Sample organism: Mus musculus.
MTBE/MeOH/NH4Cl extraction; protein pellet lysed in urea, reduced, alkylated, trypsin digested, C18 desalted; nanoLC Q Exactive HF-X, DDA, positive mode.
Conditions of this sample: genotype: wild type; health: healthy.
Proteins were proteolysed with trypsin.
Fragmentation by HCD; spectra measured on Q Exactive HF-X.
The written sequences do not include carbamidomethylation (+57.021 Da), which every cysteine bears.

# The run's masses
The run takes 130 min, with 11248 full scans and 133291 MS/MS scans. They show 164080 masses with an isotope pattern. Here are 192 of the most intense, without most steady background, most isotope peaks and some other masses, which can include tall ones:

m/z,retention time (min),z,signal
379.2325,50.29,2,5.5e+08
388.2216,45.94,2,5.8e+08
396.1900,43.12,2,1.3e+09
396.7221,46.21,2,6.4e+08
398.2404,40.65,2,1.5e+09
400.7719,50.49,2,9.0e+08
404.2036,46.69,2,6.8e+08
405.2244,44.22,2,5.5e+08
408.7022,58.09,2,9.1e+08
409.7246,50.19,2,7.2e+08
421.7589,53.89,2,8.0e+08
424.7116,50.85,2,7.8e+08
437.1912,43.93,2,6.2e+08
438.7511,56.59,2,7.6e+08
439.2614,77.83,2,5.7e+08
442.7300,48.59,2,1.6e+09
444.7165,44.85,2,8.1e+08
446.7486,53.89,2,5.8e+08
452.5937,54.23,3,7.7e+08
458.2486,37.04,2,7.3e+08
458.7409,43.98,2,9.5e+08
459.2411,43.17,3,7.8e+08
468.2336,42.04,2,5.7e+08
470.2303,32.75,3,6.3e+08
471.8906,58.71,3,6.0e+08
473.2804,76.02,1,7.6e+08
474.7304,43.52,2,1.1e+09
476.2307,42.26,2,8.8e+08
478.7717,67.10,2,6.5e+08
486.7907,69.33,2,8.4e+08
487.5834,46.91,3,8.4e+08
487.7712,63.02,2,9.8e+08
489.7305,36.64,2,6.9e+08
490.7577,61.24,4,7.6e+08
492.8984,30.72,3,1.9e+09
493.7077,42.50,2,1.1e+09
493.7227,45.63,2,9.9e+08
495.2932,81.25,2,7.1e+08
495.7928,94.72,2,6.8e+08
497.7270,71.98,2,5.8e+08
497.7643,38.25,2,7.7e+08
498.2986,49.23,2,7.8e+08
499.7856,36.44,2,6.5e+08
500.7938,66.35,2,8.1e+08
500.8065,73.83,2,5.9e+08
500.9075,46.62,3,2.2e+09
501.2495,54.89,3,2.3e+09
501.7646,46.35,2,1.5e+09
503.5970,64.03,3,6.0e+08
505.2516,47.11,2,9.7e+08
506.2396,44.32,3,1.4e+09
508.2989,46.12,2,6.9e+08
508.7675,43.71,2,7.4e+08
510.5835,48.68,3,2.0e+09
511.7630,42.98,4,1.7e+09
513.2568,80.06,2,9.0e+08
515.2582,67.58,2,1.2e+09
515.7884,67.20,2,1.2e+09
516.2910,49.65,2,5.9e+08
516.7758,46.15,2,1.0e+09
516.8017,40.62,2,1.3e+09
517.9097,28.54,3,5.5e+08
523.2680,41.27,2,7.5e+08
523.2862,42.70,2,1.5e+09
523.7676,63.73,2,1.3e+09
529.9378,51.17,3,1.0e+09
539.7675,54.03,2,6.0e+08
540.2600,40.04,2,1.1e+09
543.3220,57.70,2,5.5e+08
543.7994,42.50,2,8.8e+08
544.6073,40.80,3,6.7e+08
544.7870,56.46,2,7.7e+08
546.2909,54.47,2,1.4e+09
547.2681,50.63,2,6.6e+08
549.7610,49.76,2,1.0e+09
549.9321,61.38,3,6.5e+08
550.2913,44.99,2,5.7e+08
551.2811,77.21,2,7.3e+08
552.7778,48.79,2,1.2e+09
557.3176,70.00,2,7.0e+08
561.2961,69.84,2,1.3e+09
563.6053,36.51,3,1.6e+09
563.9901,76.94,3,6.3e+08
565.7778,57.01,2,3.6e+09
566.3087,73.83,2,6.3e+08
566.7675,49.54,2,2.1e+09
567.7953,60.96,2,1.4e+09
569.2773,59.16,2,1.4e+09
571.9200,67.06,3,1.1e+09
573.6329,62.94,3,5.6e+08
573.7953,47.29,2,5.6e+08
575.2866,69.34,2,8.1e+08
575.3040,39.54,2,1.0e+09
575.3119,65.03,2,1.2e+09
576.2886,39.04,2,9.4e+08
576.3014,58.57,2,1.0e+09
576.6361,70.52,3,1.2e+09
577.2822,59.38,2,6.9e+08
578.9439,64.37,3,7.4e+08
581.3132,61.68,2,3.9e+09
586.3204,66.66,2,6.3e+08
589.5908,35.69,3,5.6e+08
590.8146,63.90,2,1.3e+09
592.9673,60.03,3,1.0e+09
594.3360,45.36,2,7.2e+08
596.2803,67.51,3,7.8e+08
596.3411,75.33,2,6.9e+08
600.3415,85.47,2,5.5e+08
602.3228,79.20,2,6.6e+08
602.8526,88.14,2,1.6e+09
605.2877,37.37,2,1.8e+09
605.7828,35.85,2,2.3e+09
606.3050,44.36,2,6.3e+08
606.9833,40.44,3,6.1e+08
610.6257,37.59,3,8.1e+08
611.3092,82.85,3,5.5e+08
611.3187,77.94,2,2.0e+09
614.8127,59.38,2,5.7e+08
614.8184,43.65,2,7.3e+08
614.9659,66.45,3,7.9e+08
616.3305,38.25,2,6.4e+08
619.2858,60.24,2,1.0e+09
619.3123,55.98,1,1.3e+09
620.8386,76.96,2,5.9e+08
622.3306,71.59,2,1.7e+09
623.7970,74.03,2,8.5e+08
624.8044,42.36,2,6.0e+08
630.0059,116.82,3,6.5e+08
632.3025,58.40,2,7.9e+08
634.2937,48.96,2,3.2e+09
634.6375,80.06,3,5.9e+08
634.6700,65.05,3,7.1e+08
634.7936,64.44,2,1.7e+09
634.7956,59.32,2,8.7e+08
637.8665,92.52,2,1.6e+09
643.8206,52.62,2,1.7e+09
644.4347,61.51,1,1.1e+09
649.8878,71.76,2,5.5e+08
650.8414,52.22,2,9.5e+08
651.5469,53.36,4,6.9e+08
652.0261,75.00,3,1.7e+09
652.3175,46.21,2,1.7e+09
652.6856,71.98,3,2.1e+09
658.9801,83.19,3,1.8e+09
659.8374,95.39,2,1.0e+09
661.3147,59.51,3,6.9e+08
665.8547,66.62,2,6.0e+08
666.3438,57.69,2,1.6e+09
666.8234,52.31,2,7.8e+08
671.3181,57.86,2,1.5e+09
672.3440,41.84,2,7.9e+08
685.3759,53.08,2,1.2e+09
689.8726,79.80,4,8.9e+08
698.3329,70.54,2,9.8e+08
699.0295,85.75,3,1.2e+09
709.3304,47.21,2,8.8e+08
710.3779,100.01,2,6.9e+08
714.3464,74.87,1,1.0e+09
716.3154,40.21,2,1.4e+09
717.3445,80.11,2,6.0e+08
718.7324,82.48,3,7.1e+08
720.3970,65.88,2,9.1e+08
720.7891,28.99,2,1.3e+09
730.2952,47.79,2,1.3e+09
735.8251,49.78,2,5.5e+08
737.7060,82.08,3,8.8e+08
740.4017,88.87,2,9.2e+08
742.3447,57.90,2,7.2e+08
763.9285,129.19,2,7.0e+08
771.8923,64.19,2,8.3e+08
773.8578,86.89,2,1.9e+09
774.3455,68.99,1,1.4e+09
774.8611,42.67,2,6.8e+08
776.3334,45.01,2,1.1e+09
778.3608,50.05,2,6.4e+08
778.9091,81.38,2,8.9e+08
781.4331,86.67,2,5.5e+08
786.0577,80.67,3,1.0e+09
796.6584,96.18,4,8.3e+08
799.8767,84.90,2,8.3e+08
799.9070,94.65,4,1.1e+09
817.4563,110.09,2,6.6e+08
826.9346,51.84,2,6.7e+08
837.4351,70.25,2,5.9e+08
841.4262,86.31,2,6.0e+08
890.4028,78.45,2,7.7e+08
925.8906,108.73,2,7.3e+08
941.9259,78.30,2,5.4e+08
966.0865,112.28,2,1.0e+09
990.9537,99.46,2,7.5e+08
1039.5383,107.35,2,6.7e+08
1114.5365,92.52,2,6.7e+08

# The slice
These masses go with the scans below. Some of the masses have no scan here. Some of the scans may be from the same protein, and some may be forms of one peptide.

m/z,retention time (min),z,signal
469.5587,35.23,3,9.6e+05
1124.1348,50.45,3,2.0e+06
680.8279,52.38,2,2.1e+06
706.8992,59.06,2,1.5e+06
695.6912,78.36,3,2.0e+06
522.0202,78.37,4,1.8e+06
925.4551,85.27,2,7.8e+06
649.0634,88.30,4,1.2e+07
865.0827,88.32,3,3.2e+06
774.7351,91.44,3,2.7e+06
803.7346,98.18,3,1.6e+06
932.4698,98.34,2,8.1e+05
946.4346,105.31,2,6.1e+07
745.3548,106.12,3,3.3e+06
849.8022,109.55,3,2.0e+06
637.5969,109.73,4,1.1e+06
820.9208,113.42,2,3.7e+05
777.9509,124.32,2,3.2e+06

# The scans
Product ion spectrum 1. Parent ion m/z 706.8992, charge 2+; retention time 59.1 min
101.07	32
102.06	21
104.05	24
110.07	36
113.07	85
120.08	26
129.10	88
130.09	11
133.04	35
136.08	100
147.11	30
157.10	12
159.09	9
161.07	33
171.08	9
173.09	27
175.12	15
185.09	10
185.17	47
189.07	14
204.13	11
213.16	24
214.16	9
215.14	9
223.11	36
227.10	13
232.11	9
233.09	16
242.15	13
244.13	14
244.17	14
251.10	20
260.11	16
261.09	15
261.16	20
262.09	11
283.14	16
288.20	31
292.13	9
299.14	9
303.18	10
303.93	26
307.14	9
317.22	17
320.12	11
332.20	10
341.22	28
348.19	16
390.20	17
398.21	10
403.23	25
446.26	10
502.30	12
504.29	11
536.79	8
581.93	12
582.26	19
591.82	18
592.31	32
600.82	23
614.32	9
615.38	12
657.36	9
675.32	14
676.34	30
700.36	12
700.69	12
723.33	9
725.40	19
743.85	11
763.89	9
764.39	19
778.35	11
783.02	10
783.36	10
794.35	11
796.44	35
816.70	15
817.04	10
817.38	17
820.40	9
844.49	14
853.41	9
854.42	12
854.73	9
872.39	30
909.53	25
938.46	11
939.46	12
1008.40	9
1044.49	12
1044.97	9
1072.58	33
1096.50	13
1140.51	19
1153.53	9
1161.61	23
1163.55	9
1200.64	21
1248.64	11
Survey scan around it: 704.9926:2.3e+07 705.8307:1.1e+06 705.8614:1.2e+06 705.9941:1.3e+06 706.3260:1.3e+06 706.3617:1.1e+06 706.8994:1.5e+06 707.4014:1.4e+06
Annotation: {"y1": 147.11, "y2": 244.17, "y7": 725.40, "y8": 796.44, "y9": 909.53, "y10": 1072.58, "y10^2+": 536.79, "y11": 1200.64, "y11^2+": 600.82, "y12^2+": 657.36, "b2": 213.16, "b3": 341.22, "b4": 504.29, "y1-H2O": 129.10, "y1-NH3": 130.09, "y8-NH3^2+": 390.20, "y9-H2O^2+": 446.26, "y11-H2O^2+": 591.82, "y11-NH3^2+": 592.31, "a2": 185.17, "internal YLA": 348.19, "immonium Q": 101.07, "immonium H": 110.07, "immonium Y": 136.08}
Proposed peptide: VIQYLAHVASSPK - firm, 99%
Protein: Myosin-14 (Myh14, Q6URW6)
Likely interfering peptide: YSSTEEVLVAANK/2 at m/z 705.86, with b2 251.10, y2 261.16, y3 332.20, y4 403.23, y5 502.30, y6 615.38

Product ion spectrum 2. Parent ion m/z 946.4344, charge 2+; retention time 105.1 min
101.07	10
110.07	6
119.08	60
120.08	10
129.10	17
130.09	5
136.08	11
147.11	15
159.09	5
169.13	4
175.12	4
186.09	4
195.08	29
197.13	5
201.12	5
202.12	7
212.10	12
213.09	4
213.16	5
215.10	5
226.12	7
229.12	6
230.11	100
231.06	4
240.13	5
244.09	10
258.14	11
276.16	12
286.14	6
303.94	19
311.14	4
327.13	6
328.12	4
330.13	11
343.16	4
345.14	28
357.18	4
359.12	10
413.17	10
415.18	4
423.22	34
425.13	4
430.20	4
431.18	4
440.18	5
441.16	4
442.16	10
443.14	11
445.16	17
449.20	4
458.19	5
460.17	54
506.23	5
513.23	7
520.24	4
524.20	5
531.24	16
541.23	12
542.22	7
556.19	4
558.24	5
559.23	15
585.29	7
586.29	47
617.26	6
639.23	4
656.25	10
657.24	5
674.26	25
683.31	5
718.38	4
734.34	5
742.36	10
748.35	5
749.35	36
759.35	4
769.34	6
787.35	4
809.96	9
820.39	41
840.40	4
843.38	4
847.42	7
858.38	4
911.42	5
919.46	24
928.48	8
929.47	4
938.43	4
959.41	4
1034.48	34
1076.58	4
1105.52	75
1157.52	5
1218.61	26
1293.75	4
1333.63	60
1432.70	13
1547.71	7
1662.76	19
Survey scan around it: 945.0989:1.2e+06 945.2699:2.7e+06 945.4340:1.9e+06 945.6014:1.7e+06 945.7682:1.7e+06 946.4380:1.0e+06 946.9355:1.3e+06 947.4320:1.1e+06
Annotation: {"y1": 147.11, "y2": 276.16, "y3": 423.22, "y4": 586.29, "y5": 749.35, "y6": 820.39, "y7": 919.46, "y8": 1034.48, "y9": 1105.52, "y10": 1218.61, "y11": 1333.63, "y12": 1432.70, "y14": 1662.76, "b2": 230.11, "b3": 345.14, "b4": 460.17, "b5": 559.23, "b6": 674.26, "b7": 787.35, "b8": 858.38, "y1-H2O": 129.10, "y1-NH3": 130.09, "y2-H2O": 258.14, "b2-H2O": 212.10, "b2-NH3": 213.09, "b3-H2O": 327.13, "b3-NH3": 328.12, "b4-H2O": 442.16, "b4-NH3": 443.14, "b5-H2O": 541.23, "b6-H2O": 656.25, "b7-H2O": 769.34, "a2": 202.12, "a5": 531.24, "a7": 759.35, "internal DI-CO": 201.12, "internal DV": 215.10, "internal DI": 229.12, "internal DD": 231.06, "internal QD": 244.09, "internal ADV": 286.14, "internal YF": 311.14, "internal DDV": 330.13, "internal ADVA": 357.18, "internal QDD": 359.12, "internal DIAD": 415.18, "internal YFE": 440.18, "internal DDVD": 445.16, "internal DVAY": 449.20, "internal QDDV": 458.19, "immonium Q": 101.07, "immonium F": 120.08, "immonium Y": 136.08}
Proposed peptide: TQDDVDIADVAYYFEK - firm, 99%
Protein: Epithelial cell adhesion molecule (Epcam, Q99JW5)

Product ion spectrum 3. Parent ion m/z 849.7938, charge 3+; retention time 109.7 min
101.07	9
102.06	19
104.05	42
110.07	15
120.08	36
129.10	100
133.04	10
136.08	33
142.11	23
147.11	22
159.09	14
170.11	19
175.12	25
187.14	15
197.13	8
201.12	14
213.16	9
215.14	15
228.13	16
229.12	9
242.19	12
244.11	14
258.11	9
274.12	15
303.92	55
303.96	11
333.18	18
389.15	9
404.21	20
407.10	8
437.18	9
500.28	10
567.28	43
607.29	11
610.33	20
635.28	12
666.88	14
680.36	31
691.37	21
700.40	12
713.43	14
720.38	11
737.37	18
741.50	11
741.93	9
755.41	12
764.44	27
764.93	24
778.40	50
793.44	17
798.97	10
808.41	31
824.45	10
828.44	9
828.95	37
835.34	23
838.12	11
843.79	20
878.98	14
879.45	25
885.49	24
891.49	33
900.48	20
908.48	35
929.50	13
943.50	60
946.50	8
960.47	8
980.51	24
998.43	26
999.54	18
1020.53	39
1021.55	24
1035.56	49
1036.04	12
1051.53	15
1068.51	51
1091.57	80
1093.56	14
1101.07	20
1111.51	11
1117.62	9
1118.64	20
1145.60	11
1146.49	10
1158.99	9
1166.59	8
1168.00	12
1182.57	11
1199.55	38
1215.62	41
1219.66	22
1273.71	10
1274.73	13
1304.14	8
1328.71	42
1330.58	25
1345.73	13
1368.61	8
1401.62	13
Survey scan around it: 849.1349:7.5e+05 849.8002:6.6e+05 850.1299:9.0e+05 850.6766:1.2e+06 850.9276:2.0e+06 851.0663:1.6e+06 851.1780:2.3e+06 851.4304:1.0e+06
Annotation: {"y1": 175.12, "y6": 691.37, "y7": 778.40, "y8": 891.49, "y9": 1020.53, "y10": 1091.57, "y11": 1219.66, "y11^2+": 610.33, "y12^2+": 666.88, "y15^2+": 824.45, "y21^2+": 1145.60, "b6": 700.40, "b8": 900.48, "b9": 999.54, "b9^2+": 500.28, "b11": 1215.62, "b12": 1328.71, "b15^2+": 828.95, "b16^2+": 885.49, "y18-NH3^2+": 980.51, "b13-NH3^2+": 720.38, "b14-H2O^2+": 755.41, "precursor-H2O^3+": 843.79, "immonium Q": 101.07, "immonium E": 102.06}
Proposed peptide: TRLSLEAEVSELKAELSSLQTSR - firm, 99%
Protein: Myosin-14 (Myh14, Q6URW6)
Likely interfering peptide: LCYVALDFEQEMATAASSSSLEK/3 at m/z 850.73, with y1 147.11, b2 274.12, b3 437.18, b5 607.29, y7 737.37, y8 808.41, y11 1051.53, b9 1111.51, y12 1182.57, b11 1368.61

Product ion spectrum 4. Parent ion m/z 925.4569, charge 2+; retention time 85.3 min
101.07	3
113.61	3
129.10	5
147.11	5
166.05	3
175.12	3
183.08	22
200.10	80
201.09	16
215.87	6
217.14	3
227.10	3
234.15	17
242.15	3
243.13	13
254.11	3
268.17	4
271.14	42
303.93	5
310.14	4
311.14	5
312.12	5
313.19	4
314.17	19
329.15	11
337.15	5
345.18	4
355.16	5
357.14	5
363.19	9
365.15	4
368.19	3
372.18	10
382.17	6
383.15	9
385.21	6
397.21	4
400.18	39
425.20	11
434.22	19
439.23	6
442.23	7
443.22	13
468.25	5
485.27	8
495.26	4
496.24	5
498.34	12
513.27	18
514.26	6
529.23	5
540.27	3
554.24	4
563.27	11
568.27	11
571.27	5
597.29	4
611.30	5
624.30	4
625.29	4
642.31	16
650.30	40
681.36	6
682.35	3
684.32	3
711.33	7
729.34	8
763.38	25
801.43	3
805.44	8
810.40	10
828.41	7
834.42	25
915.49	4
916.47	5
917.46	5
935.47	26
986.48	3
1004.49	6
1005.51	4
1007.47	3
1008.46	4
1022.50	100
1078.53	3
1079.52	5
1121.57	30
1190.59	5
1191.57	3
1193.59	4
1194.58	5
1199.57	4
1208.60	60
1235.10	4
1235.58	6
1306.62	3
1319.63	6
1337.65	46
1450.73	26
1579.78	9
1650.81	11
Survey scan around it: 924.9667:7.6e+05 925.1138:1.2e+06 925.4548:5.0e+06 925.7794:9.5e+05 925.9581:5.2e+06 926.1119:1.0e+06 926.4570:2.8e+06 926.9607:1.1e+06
Annotation: {"y1": 147.11, "y2": 234.15, "y3": 363.19, "y4": 434.22, "y5": 563.27, "y6": 650.30, "y7": 763.38, "y8": 834.42, "y9": 935.47, "y10": 1022.50, "y11": 1121.57, "y12": 1208.60, "y13": 1337.65, "y14": 1450.73, "y15": 1579.78, "y16": 1650.81, "b2": 200.10, "b3": 271.14, "b4": 400.18, "b5": 513.27, "b6": 642.31, "b7": 729.34, "b8": 828.41, "y1-H2O": 129.10, "y3-H2O": 345.18, "y9-H2O": 917.46, "y10-H2O": 1004.49, "y12-H2O": 1190.59, "y12-NH3": 1191.57, "y13-H2O": 1319.63, "b2-NH3": 183.08, "b3-NH3": 254.11, "b4-H2O": 382.17, "b4-NH3": 383.15, "b5-H2O": 495.26, "b5-NH3": 496.24, "b6-H2O": 624.30, "b6-NH3": 625.29, "b7-H2O": 711.33, "b8-H2O": 810.40, "a5": 485.27, "internal AE": 201.09, "internal EL": 243.13, "internal QAE-H2O": 311.14, "internal AEL": 314.17, "internal QAE": 329.15, "internal QAEL": 442.23, "internal AELE": 443.22, "immonium Q": 101.07}
Proposed peptide: AQAELESVSTALSEAESK - firm, 99%
Protein: Myosin-14 (Myh14, Q6URW6)

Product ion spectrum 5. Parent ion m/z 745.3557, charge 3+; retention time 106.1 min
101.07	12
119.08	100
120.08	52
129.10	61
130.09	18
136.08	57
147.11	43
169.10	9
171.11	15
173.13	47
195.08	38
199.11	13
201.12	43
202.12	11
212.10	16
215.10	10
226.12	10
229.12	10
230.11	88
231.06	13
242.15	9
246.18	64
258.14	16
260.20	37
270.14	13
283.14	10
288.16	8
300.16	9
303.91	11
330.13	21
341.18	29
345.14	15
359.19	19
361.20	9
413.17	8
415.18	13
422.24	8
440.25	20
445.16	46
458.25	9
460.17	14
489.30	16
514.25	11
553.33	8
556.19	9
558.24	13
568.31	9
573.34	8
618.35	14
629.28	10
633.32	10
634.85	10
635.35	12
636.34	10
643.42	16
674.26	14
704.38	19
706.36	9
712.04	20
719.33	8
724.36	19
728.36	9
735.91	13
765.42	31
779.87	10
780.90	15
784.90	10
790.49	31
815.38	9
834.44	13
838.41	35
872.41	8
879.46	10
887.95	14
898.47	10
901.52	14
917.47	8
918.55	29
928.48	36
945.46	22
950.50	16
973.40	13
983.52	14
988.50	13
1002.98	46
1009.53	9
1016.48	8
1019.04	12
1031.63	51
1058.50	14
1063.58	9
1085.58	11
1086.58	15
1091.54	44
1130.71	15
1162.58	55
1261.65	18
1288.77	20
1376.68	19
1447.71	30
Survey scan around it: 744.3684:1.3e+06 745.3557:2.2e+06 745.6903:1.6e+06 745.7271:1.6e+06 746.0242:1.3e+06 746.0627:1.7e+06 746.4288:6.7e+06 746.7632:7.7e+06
Relative to scan 2, this peptide measures about 342.19 Da heavier. Recurring here: that scan's b2, b3, b4, b6 and y1. Shifted by that mass: scan 2's y2 to 618.35 (y5 here), y3 to 765.42 (y6 here), y4 to 928.48 (y7 here), y5 to 1091.54 (y8 here), y6 to 1162.58 (y9 here).
Annotation: {"y1": 147.11, "y2": 246.18, "y4": 489.30, "y5": 618.35, "y6": 765.42, "y7": 928.48, "y8": 1091.54, "y9": 1162.58, "y10": 1261.65, "y11": 1376.68, "y12": 1447.71, "y12^2+": 724.36, "y13^2+": 780.90, "y14^2+": 838.41, "y15^2+": 887.95, "y16^2+": 945.46, "y17^2+": 1002.98, "b2": 230.11, "b3": 345.14, "b4": 460.17, "b6": 674.26, "y1-H2O": 129.10, "y1-NH3": 130.09, "y18-NH3^2+": 1058.50, "b2-H2O": 212.10, "a2": 202.12, "internal VA": 171.11, "internal DV": 215.10, "internal DI": 229.12, "internal DD": 231.06, "internal EK": 258.14, "internal DIA": 300.16, "internal DDV": 330.13, "internal DDVD": 445.16, "immonium Q": 101.07, "immonium F": 120.08, "immonium Y": 136.08}
Proposed peptide: TQDDVDIADVAYYFEKDVK - firm, 99%
Protein: Epithelial cell adhesion molecule (Epcam, Q99JW5)
Likely interfering peptide: TVSAVLQFGNIVLK/2 at m/z 744.94, with b2 201.12, y2 260.20, b3 288.16, b4 359.19, y6 643.42, y7 790.49, y8 918.55, y9 1031.63, y12 1288.77

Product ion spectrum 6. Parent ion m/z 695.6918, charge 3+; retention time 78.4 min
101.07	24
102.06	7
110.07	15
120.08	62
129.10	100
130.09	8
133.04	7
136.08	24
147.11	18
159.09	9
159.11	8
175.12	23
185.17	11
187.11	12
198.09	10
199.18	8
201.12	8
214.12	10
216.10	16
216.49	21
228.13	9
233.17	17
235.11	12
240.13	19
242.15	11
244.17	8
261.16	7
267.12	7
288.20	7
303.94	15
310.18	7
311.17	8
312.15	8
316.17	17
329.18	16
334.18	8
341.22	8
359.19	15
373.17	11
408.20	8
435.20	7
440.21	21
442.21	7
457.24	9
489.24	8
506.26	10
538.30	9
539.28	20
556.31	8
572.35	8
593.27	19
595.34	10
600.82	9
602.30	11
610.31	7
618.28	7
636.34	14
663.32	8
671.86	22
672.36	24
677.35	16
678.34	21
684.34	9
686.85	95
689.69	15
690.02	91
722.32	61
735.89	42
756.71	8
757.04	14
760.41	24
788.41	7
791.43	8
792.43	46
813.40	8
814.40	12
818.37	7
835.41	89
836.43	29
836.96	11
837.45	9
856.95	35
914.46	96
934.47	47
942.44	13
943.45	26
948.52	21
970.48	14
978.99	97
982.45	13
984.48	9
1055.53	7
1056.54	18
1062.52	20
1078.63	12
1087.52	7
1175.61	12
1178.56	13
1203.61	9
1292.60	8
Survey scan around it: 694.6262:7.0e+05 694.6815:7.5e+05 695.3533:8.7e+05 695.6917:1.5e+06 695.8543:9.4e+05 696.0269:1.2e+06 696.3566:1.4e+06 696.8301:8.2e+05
Annotation: {"y1": 175.12, "y5": 489.24, "y6": 618.28, "y8": 818.37, "y11^2+": 600.82, "y12^2+": 636.34, "y13^2+": 671.86, "y14^2+": 735.89, "y15^2+": 792.43, "y16^2+": 856.95, "y17^2+": 914.46, "y18^2+": 978.99, "b3": 373.17, "b7": 814.40, "b10^2+": 556.31, "y18-NH3^2+": 970.48, "b2-H2O": 240.13, "precursor-H2O^3+": 689.69, "precursor-NH3^3+": 690.02, "immonium Q": 101.07, "immonium E": 102.06, "y13^2+ iso1": 672.36}
Proposed peptide: KEDELQAALLRAEEEGGAR - firm, 99%
Protein: Myosin-14 (Myh14, Q6URW6)

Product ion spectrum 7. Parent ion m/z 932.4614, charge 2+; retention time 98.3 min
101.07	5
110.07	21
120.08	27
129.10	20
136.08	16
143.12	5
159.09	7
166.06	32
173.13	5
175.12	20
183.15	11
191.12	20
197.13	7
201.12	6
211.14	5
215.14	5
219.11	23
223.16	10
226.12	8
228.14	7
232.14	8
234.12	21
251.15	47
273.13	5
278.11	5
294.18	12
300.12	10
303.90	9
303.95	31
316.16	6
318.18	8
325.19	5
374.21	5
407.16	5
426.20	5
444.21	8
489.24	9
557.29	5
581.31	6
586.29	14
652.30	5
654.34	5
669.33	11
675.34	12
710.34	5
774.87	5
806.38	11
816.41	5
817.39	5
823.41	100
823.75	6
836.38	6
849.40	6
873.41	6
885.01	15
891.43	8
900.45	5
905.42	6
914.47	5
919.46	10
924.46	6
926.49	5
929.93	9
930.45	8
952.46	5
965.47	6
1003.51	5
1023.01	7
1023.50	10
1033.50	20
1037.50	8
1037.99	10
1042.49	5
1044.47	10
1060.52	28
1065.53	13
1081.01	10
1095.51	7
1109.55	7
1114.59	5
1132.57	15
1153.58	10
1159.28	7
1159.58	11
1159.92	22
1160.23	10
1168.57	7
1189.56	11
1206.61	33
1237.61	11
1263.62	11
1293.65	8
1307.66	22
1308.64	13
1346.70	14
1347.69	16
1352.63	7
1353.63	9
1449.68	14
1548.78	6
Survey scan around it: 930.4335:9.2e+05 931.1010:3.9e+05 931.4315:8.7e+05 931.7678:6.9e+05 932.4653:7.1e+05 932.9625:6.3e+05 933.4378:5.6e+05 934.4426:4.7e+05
Annotation: {"y1": 175.12, "y6": 669.33, "y7": 816.41, "y9": 1060.52, "y10": 1189.56, "y11": 1352.63, "y13^2+": 774.87, "y14^2+": 823.41, "b2": 219.11, "b6": 675.34, "y6-NH3": 652.30, "y10-H2O^2+": 586.29, "a2": 191.12, "internal PPV": 294.18, "internal PVYE": 489.24, "immonium F": 120.08, "immonium Y": 136.08, "y11 iso1": 1353.63}
Proposed peptide: FAPPVYEPFFPPGENR - firm, 99%
Protein: Phospholipid-transporting ATPase IC (Atp8b1, Q148W0)

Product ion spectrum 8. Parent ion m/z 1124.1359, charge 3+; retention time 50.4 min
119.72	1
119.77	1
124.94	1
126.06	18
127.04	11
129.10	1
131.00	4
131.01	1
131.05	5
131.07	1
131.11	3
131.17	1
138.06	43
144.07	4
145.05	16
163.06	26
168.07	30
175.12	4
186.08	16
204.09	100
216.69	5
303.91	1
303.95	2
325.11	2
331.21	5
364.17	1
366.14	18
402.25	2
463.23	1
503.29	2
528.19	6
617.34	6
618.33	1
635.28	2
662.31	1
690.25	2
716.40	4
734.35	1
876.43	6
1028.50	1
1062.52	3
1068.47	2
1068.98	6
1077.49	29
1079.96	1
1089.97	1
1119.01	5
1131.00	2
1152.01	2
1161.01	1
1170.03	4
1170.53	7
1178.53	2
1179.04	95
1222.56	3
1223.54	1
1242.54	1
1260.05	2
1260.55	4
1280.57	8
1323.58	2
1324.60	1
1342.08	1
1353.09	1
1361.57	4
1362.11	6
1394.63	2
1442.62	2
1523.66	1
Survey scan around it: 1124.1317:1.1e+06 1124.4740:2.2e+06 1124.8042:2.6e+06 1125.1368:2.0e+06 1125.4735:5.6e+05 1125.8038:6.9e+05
Annotation: {"y1": 175.12, "y3": 331.21, "y4": 402.25, "y5": 503.29, "y6": 617.34, "y7": 716.40, "y8": 876.43, "y9": 1062.52, "y10": 1222.56, "y11": 1323.58, "y12": 1394.63, "ox HexNAc fragment": 138.06, "ox HexNAc fragment": 144.07, "ox HexNAc-2H2O": 168.07, "ox HexNAc-H2O": 186.08, "ox HexNAc": 204.09, "ox HexHexNAc": 366.14, "ox Hex2HexNAc": 528.19, "Y0^2+": 1077.49, "Y1^2+": 1179.04, "Y2^2+": 1280.57, "Y3^2+": 1361.57, "Y4^2+": 1442.62, "Y5^2+": 1523.66}
Proposed peptide: AKQCN[+1216.4229]GTATCWCVNTAGVR - good, 90%
Protein: Epithelial cell adhesion molecule (Epcam, Q99JW5)

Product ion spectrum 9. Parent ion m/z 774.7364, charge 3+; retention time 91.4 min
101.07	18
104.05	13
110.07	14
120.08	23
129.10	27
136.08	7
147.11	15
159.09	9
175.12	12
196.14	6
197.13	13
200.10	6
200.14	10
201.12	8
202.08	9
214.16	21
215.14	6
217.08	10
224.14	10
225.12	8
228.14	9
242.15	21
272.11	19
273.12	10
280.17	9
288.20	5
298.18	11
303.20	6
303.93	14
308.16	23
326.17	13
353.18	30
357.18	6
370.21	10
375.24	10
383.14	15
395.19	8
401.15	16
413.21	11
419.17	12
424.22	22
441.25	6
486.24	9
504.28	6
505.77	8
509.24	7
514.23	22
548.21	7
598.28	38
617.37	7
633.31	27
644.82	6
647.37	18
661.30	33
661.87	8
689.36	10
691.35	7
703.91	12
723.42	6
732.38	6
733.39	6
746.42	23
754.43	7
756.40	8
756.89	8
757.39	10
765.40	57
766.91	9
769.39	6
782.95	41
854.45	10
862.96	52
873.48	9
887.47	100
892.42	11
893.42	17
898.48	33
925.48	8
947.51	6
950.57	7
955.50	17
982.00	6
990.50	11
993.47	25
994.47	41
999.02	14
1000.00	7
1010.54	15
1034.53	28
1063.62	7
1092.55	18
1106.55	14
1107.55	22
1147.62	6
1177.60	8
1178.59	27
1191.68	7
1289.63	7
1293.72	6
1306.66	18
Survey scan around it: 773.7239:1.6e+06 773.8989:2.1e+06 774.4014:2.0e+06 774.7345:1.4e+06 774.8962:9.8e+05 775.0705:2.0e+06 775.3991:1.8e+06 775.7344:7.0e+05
Annotation: {"y1": 147.11, "y4": 504.28, "y6": 689.36, "y8": 873.48, "y9": 1010.54, "y9^2+": 505.77, "y12": 1293.72, "y12^2+": 647.37, "y13^2+": 703.91, "y14^2+": 754.43, "y15^2+": 782.95, "y16^2+": 862.96, "y17^2+": 898.48, "y18^2+": 955.50, "y19^2+": 999.02, "b3": 326.17, "b4": 413.21, "b6": 598.28, "y1-H2O": 129.10, "y16-NH3^2+": 854.45, "y19-NH3^2+": 990.50, "b3-H2O": 308.16, "b4-H2O": 395.19, "b5-H2O": 509.24, "a3": 298.18, "internal SNA": 273.12, "immonium Q": 101.07, "immonium H": 110.07}
Proposed peptide: [-17.0265]-QTISNACGTIGLIHAIANNKDK - firm, 99%
Protein: Ubiquitin carboxyl-terminal hydrolase isozyme L3 (Uchl3, Q9JKB1)
Likely interfering peptide: QLQALTCDLESLR/2 at m/z 773.90, with y1 175.12, b2 242.15, y2 288.20, b3 370.21, y3 375.24, b4 441.25, y5 617.37, y7 892.42, y8 993.47, y9 1106.55

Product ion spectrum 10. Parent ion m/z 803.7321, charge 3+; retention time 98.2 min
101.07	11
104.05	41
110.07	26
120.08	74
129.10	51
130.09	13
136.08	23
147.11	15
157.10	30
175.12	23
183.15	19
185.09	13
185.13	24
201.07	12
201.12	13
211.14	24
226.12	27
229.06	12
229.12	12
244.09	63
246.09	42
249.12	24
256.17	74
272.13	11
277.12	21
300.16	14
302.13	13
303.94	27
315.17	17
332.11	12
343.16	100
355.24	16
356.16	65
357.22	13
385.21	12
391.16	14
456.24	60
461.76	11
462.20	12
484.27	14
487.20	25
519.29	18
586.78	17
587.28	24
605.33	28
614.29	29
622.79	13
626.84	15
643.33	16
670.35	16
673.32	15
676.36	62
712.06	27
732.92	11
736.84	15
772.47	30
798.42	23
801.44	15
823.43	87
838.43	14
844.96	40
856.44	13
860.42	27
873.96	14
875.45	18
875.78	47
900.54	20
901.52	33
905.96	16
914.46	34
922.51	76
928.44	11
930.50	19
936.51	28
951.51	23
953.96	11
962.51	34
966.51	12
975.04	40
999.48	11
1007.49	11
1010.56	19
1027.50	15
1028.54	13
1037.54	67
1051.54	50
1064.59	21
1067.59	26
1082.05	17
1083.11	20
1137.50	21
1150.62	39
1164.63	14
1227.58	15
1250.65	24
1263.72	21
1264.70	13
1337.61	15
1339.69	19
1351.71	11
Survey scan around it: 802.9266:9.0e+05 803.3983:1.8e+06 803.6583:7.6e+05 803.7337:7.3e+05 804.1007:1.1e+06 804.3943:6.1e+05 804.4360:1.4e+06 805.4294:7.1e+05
Annotation: {"y1": 175.12, "y5": 605.33, "y6": 676.36, "y7": 823.43, "y8": 936.51, "y9": 1051.54, "y10": 1164.63, "y19^2+": 1082.05, "b2": 246.09, "b10^2+": 587.28, "b11^2+": 622.79, "b13^2+": 736.84, "b2-NH3": 229.06, "internal DAL": 300.16, "immonium Q": 101.07, "immonium M": 104.05, "immonium F": 120.08}
Proposed peptide: MNPTKQETQDALDIFASETLR isolated at M+1 - good, 90%
Protein: Phospholipid-transporting ATPase IC (Atp8b1, Q148W0)

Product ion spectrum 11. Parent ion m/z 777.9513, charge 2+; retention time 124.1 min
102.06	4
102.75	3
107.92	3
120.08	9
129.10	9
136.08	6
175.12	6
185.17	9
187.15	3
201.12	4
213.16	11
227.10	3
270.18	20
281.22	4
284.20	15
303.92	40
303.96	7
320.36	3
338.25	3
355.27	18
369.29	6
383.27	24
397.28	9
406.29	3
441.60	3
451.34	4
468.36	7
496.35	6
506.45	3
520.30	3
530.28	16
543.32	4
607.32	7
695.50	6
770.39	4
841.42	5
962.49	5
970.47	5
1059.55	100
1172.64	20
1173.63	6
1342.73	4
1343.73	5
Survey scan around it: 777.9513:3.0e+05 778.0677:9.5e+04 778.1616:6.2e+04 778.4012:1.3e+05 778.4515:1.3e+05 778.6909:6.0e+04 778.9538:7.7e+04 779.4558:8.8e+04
Annotation: {"y1": 175.12, "y8": 962.49, "y9": 1059.55, "y9^2+": 530.28, "y10": 1172.64, "y12": 1342.73, "b2": 213.16, "b3": 270.18, "b4": 383.27, "b5": 496.35, "a2": 185.17, "a4": 355.27, "internal PE": 227.10, "internal LGL": 284.20, "immonium E": 102.06, "y12 iso1": 1343.73}
Proposed peptide: VLGLLPEEITAMLR - good, 90%
Protein: Myosin-14 (Myh14, Q6URW6)

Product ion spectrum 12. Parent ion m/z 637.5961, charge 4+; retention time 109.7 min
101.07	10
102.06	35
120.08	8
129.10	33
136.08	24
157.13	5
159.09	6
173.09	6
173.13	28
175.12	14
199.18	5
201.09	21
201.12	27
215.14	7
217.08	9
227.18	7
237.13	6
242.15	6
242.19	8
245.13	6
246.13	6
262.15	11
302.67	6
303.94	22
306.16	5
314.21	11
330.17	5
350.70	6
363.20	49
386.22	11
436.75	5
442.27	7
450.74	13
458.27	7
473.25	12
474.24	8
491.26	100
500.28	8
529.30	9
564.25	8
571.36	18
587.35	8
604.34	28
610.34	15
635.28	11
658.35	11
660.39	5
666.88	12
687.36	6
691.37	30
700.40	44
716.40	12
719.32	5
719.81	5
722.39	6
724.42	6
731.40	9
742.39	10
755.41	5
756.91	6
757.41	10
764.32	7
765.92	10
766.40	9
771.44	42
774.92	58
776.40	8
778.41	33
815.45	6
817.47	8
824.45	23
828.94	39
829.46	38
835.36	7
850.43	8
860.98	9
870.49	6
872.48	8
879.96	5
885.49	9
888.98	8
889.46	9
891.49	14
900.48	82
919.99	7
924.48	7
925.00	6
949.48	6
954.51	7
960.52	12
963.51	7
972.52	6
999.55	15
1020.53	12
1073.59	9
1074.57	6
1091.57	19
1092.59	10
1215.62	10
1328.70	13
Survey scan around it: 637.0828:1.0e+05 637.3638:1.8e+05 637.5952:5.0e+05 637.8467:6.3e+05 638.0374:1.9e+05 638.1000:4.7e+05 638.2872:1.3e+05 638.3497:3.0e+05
The same neutral mass as scan 3, in a different charge state and at about the same time. The peaks in common include that scan's y6, y7, y8, y9, y10, y11^2+, y12^2+ and y15^2+.
Annotation: {"y1": 175.12, "y2": 262.15, "y3": 363.20, "y4": 491.26, "y4^2+": 246.13, "y5": 604.34, "y5^2+": 302.67, "y6": 691.37, "y7": 778.41, "y8": 891.49, "y9": 1020.53, "y10": 1091.57, "y11^2+": 610.34, "y12^2+": 666.88, "y13^2+": 731.40, "y14^2+": 774.92, "y15^2+": 824.45, "y16^2+": 888.98, "y17^2+": 924.48, "b4": 458.27, "b5": 571.36, "b6": 700.40, "b6^2+": 350.70, "b7": 771.44, "b7^2+": 386.22, "b8": 900.48, "b8^2+": 450.74, "b9": 999.55, "b9^2+": 500.28, "b11": 1215.62, "b12": 1328.70, "b15^2+": 828.94, "b16^2+": 885.49, "b18^2+": 972.52, "y4-H2O": 473.25, "y4-NH3": 474.24, "y4-H2O^2+": 237.13, "y13-H2O^2+": 722.39, "y14-H2O^2+": 765.92, "y14-NH3^2+": 766.40, "y15-H2O^2+": 815.45, "y16-H2O^2+": 879.96, "b14-H2O^2+": 755.41, "b17-H2O^2+": 919.99, "b18-H2O^2+": 963.51, "a8": 872.48, "internal EA-CO": 173.09, "internal LS-CO": 173.13, "internal EA": 201.09, "internal LS": 201.12, "internal SE": 217.08, "internal LQ": 242.15, "internal LK": 242.19, "internal LSL": 314.21, "internal SLE": 330.17, "internal ELKA": 442.27, "immonium Q": 101.07, "immonium E": 102.06}
Proposed peptide: TRLSLEAEVSELKAELSSLQTSR - firm, 99%
Protein: Myosin-14 (Myh14, Q6URW6)

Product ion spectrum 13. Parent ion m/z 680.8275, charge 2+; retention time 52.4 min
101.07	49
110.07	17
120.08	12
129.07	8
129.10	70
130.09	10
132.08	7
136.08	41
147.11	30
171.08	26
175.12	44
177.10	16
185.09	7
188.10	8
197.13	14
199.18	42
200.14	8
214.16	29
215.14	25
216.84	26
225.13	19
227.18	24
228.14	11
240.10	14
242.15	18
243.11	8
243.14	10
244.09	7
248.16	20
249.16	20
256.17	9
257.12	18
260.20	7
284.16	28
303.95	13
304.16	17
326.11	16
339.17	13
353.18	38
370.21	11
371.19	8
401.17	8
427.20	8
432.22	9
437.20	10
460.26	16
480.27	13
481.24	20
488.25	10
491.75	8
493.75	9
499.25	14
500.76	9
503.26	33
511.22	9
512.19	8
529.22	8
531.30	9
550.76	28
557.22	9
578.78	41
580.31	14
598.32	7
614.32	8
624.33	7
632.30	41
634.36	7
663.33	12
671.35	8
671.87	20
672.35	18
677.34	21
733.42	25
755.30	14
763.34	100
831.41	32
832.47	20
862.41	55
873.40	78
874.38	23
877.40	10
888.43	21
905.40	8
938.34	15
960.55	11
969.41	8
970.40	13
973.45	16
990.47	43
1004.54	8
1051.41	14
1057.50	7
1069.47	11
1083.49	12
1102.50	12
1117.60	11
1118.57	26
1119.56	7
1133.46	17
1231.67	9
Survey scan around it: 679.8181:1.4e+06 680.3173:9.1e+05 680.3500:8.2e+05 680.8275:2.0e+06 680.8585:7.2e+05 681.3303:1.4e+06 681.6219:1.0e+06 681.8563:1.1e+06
Annotation: {"y1": 175.12, "y2": 304.16, "y3": 432.22, "y4": 503.26, "y5": 632.30, "y6": 763.34, "y7": 862.41, "y8": 990.47, "b2": 243.14, "b3": 371.19, "b4": 499.25, "b5": 598.32, "b9": 1057.50, "y8-NH3": 973.45, "y9-H2O^2+": 550.76, "b2-H2O": 225.13, "b3-H2O": 353.18, "b4-H2O": 481.24, "b5-H2O": 580.31, "a2": 215.14, "internal LQQ": 370.21, "immonium Q": 101.07}
Proposed peptide: ELQQVMEAQER - good, 90%
Protein: Guanylate-binding protein 7 (Gbp7, Q91Z40)

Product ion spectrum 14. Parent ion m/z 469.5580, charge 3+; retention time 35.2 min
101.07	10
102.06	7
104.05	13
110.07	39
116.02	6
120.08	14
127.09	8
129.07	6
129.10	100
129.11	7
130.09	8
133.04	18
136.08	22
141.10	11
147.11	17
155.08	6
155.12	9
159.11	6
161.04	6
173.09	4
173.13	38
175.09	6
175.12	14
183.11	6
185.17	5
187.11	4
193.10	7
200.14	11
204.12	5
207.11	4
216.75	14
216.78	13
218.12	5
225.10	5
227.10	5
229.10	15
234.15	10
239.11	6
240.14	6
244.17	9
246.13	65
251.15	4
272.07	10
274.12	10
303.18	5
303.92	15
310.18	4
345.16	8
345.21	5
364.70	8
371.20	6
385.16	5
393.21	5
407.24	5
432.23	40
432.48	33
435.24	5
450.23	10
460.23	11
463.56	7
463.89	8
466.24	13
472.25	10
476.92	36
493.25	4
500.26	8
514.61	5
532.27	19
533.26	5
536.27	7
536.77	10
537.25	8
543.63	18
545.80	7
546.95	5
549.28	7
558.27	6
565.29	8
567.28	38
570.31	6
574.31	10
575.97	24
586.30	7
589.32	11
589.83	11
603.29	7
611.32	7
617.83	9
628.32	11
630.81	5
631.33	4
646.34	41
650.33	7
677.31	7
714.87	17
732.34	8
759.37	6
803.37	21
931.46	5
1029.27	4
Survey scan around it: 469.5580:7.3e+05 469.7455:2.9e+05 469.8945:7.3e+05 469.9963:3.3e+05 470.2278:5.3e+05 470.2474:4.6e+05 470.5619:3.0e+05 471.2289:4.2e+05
Annotation: {"y1": 147.11, "y2": 234.15, "y3": 371.20, "y4": 472.25, "y5": 603.29, "y6": 732.34, "y7": 803.37, "y8": 931.46, "y8^2+": 466.24, "y10^2+": 567.28, "b2": 274.12, "b3": 345.16, "y1-H2O": 129.10, "y1-NH3": 130.09, "y10-H2O^2+": 558.27, "a1": 133.04, "a2": 246.13, "precursor-H2O^3+": 463.56, "precursor-NH3^3+": 463.89, "immonium E": 102.06, "immonium M": 104.05, "immonium H": 110.07}
Proposed peptide: CLAMKAEMTHSK - firm, 99%
Protein: Epithelial cell adhesion molecule (Epcam, Q99JW5)

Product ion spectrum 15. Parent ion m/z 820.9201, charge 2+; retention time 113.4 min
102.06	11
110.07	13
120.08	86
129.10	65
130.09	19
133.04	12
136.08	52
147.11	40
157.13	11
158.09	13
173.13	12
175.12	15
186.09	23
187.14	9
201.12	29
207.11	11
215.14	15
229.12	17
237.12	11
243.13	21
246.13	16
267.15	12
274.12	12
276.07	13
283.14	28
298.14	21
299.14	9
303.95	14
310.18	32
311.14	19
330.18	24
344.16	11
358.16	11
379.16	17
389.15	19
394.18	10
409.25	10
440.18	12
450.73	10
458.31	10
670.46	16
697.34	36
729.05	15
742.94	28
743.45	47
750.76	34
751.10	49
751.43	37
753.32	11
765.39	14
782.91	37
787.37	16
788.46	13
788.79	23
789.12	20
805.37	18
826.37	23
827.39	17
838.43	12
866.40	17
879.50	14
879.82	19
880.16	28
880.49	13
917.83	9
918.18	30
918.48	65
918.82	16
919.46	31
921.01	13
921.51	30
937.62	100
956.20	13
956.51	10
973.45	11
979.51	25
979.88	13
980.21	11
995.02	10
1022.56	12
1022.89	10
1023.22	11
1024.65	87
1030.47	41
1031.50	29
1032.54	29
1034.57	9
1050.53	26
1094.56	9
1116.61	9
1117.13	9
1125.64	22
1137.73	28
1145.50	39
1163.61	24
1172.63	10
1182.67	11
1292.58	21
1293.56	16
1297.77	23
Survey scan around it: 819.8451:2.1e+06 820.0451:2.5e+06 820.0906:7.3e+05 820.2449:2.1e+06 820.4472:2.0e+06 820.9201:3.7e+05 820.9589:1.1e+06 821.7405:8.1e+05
Annotation: {"y1": 175.12, "y6": 753.32, "y7": 866.40, "y9": 1050.53, "y10": 1163.61, "b3": 379.16, "y1-NH3": 158.09, "a2": 237.12, "immonium F": 120.08, "immonium Y": 136.08}
Proposed peptide: TYNVLAILDFNSDR - good, 90%
Protein: Phospholipid-transporting ATPase IC (Atp8b1, Q148W0)
Likely interfering peptide: NAGTCLSPAVIVGLLR/2 at m/z 820.96, with b2 186.09, b4 344.16, y4 458.31, y6 670.46, y9 937.62, y10 1024.65, y11 1137.73, y12 1297.77

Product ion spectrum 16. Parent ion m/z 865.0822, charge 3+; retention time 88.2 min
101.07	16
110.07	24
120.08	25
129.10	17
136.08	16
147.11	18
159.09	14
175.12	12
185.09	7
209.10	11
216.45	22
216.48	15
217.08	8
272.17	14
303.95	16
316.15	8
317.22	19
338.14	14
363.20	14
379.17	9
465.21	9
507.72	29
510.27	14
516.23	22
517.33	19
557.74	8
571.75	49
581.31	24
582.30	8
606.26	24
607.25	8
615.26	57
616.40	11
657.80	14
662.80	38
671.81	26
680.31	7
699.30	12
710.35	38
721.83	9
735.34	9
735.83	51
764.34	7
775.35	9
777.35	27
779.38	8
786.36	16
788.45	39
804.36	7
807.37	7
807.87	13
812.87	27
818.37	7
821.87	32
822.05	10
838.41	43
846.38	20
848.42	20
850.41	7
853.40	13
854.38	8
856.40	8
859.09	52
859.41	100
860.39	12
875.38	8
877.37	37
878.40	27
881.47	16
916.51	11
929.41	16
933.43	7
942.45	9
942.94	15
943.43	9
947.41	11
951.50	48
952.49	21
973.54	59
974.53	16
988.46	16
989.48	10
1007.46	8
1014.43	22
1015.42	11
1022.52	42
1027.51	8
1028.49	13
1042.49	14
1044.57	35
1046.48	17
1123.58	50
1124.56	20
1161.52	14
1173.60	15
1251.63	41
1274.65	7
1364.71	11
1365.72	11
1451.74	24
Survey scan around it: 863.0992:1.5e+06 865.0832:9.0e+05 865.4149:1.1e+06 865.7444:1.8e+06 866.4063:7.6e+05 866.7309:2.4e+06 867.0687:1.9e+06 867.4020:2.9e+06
Annotation: {"y1": 175.12, "y3": 363.20, "y4": 510.27, "y5": 581.31, "y6": 710.35, "y7": 838.41, "y8": 951.50, "y9": 1022.52, "y10": 1123.58, "y11": 1251.63, "y12": 1364.71, "y13": 1451.74, "b7": 877.37, "b8": 1014.43, "b8^2+": 507.72, "b9^2+": 571.75, "b10^2+": 615.26, "b11^2+": 671.81, "b12^2+": 735.83, "b13^2+": 786.36, "b14^2+": 821.87, "b15^2+": 878.40, "b16^2+": 942.45, "b18^2+": 1042.49, "y15-NH3^2+": 850.41, "y17-NH3^2+": 989.48, "b10-H2O^2+": 606.26, "b11-H2O^2+": 662.80, "b13-H2O^2+": 777.35, "b14-H2O^2+": 812.87, "b16-H2O^2+": 933.43, "precursor-H2O^3+": 859.09, "precursor-NH3^3+": 859.41, "internal SP": 185.09, "internal ES": 217.08, "immonium Q": 101.07, "immonium H": 110.07, "immonium F": 120.08, "immonium Y": 136.08, "y12 iso1": 1365.72}
Proposed peptide: ERESPYDHQSLQTALQEAFTSR - firm, 99%
Protein: Epithelial cell adhesion molecule (Epcam, Q99JW5)

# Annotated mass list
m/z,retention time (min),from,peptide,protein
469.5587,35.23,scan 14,CLAMKAEMTHSK,Epcam
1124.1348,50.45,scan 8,AKQCN[+1216.4229]GTATCWCVNTAGVR,Epcam
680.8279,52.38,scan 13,ELQQVMEAQER,Gbp7
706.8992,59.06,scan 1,VIQYLAHVASSPK,Myh14
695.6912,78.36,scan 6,KEDELQAALLRAEEEGGAR,Myh14
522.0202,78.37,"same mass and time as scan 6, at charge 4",KEDELQAALLRAEEEGGAR,Myh14
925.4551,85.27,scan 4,AQAELESVSTALSEAESK,Myh14
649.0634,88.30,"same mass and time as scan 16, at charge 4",ERESPYDHQSLQTALQEAFTSR,Epcam
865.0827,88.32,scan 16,ERESPYDHQSLQTALQEAFTSR,Epcam
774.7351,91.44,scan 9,[-17.0265]-QTISNACGTIGLIHAIANNKDK,Uchl3
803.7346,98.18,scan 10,MNPTKQETQDALDIFASETLR isolated at M+1,Atp8b1
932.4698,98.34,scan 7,FAPPVYEPFFPPGENR,Atp8b1
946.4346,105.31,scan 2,TQDDVDIADVAYYFEK,Epcam
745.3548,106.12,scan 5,TQDDVDIADVAYYFEKDVK,Epcam
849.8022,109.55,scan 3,TRLSLEAEVSELKAELSSLQTSR,Myh14
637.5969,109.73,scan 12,TRLSLEAEVSELKAELSSLQTSR,Myh14
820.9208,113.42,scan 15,TYNVLAILDFNSDR,Atp8b1
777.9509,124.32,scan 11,VLGLLPEEITAMLR,Myh14

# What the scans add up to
- Scans 1, 3, 4, 6, 11 and 12: 5 peptides of Myosin-14 (Myh14, Q6URW6). These scans cover residues 207-219, 358-371, 1109-1127, 1246-1268 and 1306-1323 of its 2000 residues.
- Scans 2, 5, 8, 14 and 16: 5 peptides of Epithelial cell adhesion molecule (Epcam, Q99JW5). These scans cover residues 66-77, 107-125, 152-173 and 203-221 of its 315 residues.
- Scans 7, 10 and 15: 3 peptides of Phospholipid-transporting ATPase IC (Atp8b1, Q148W0). These scans cover residues 587-600, 632-652 and 782-797 of its 1251 residues.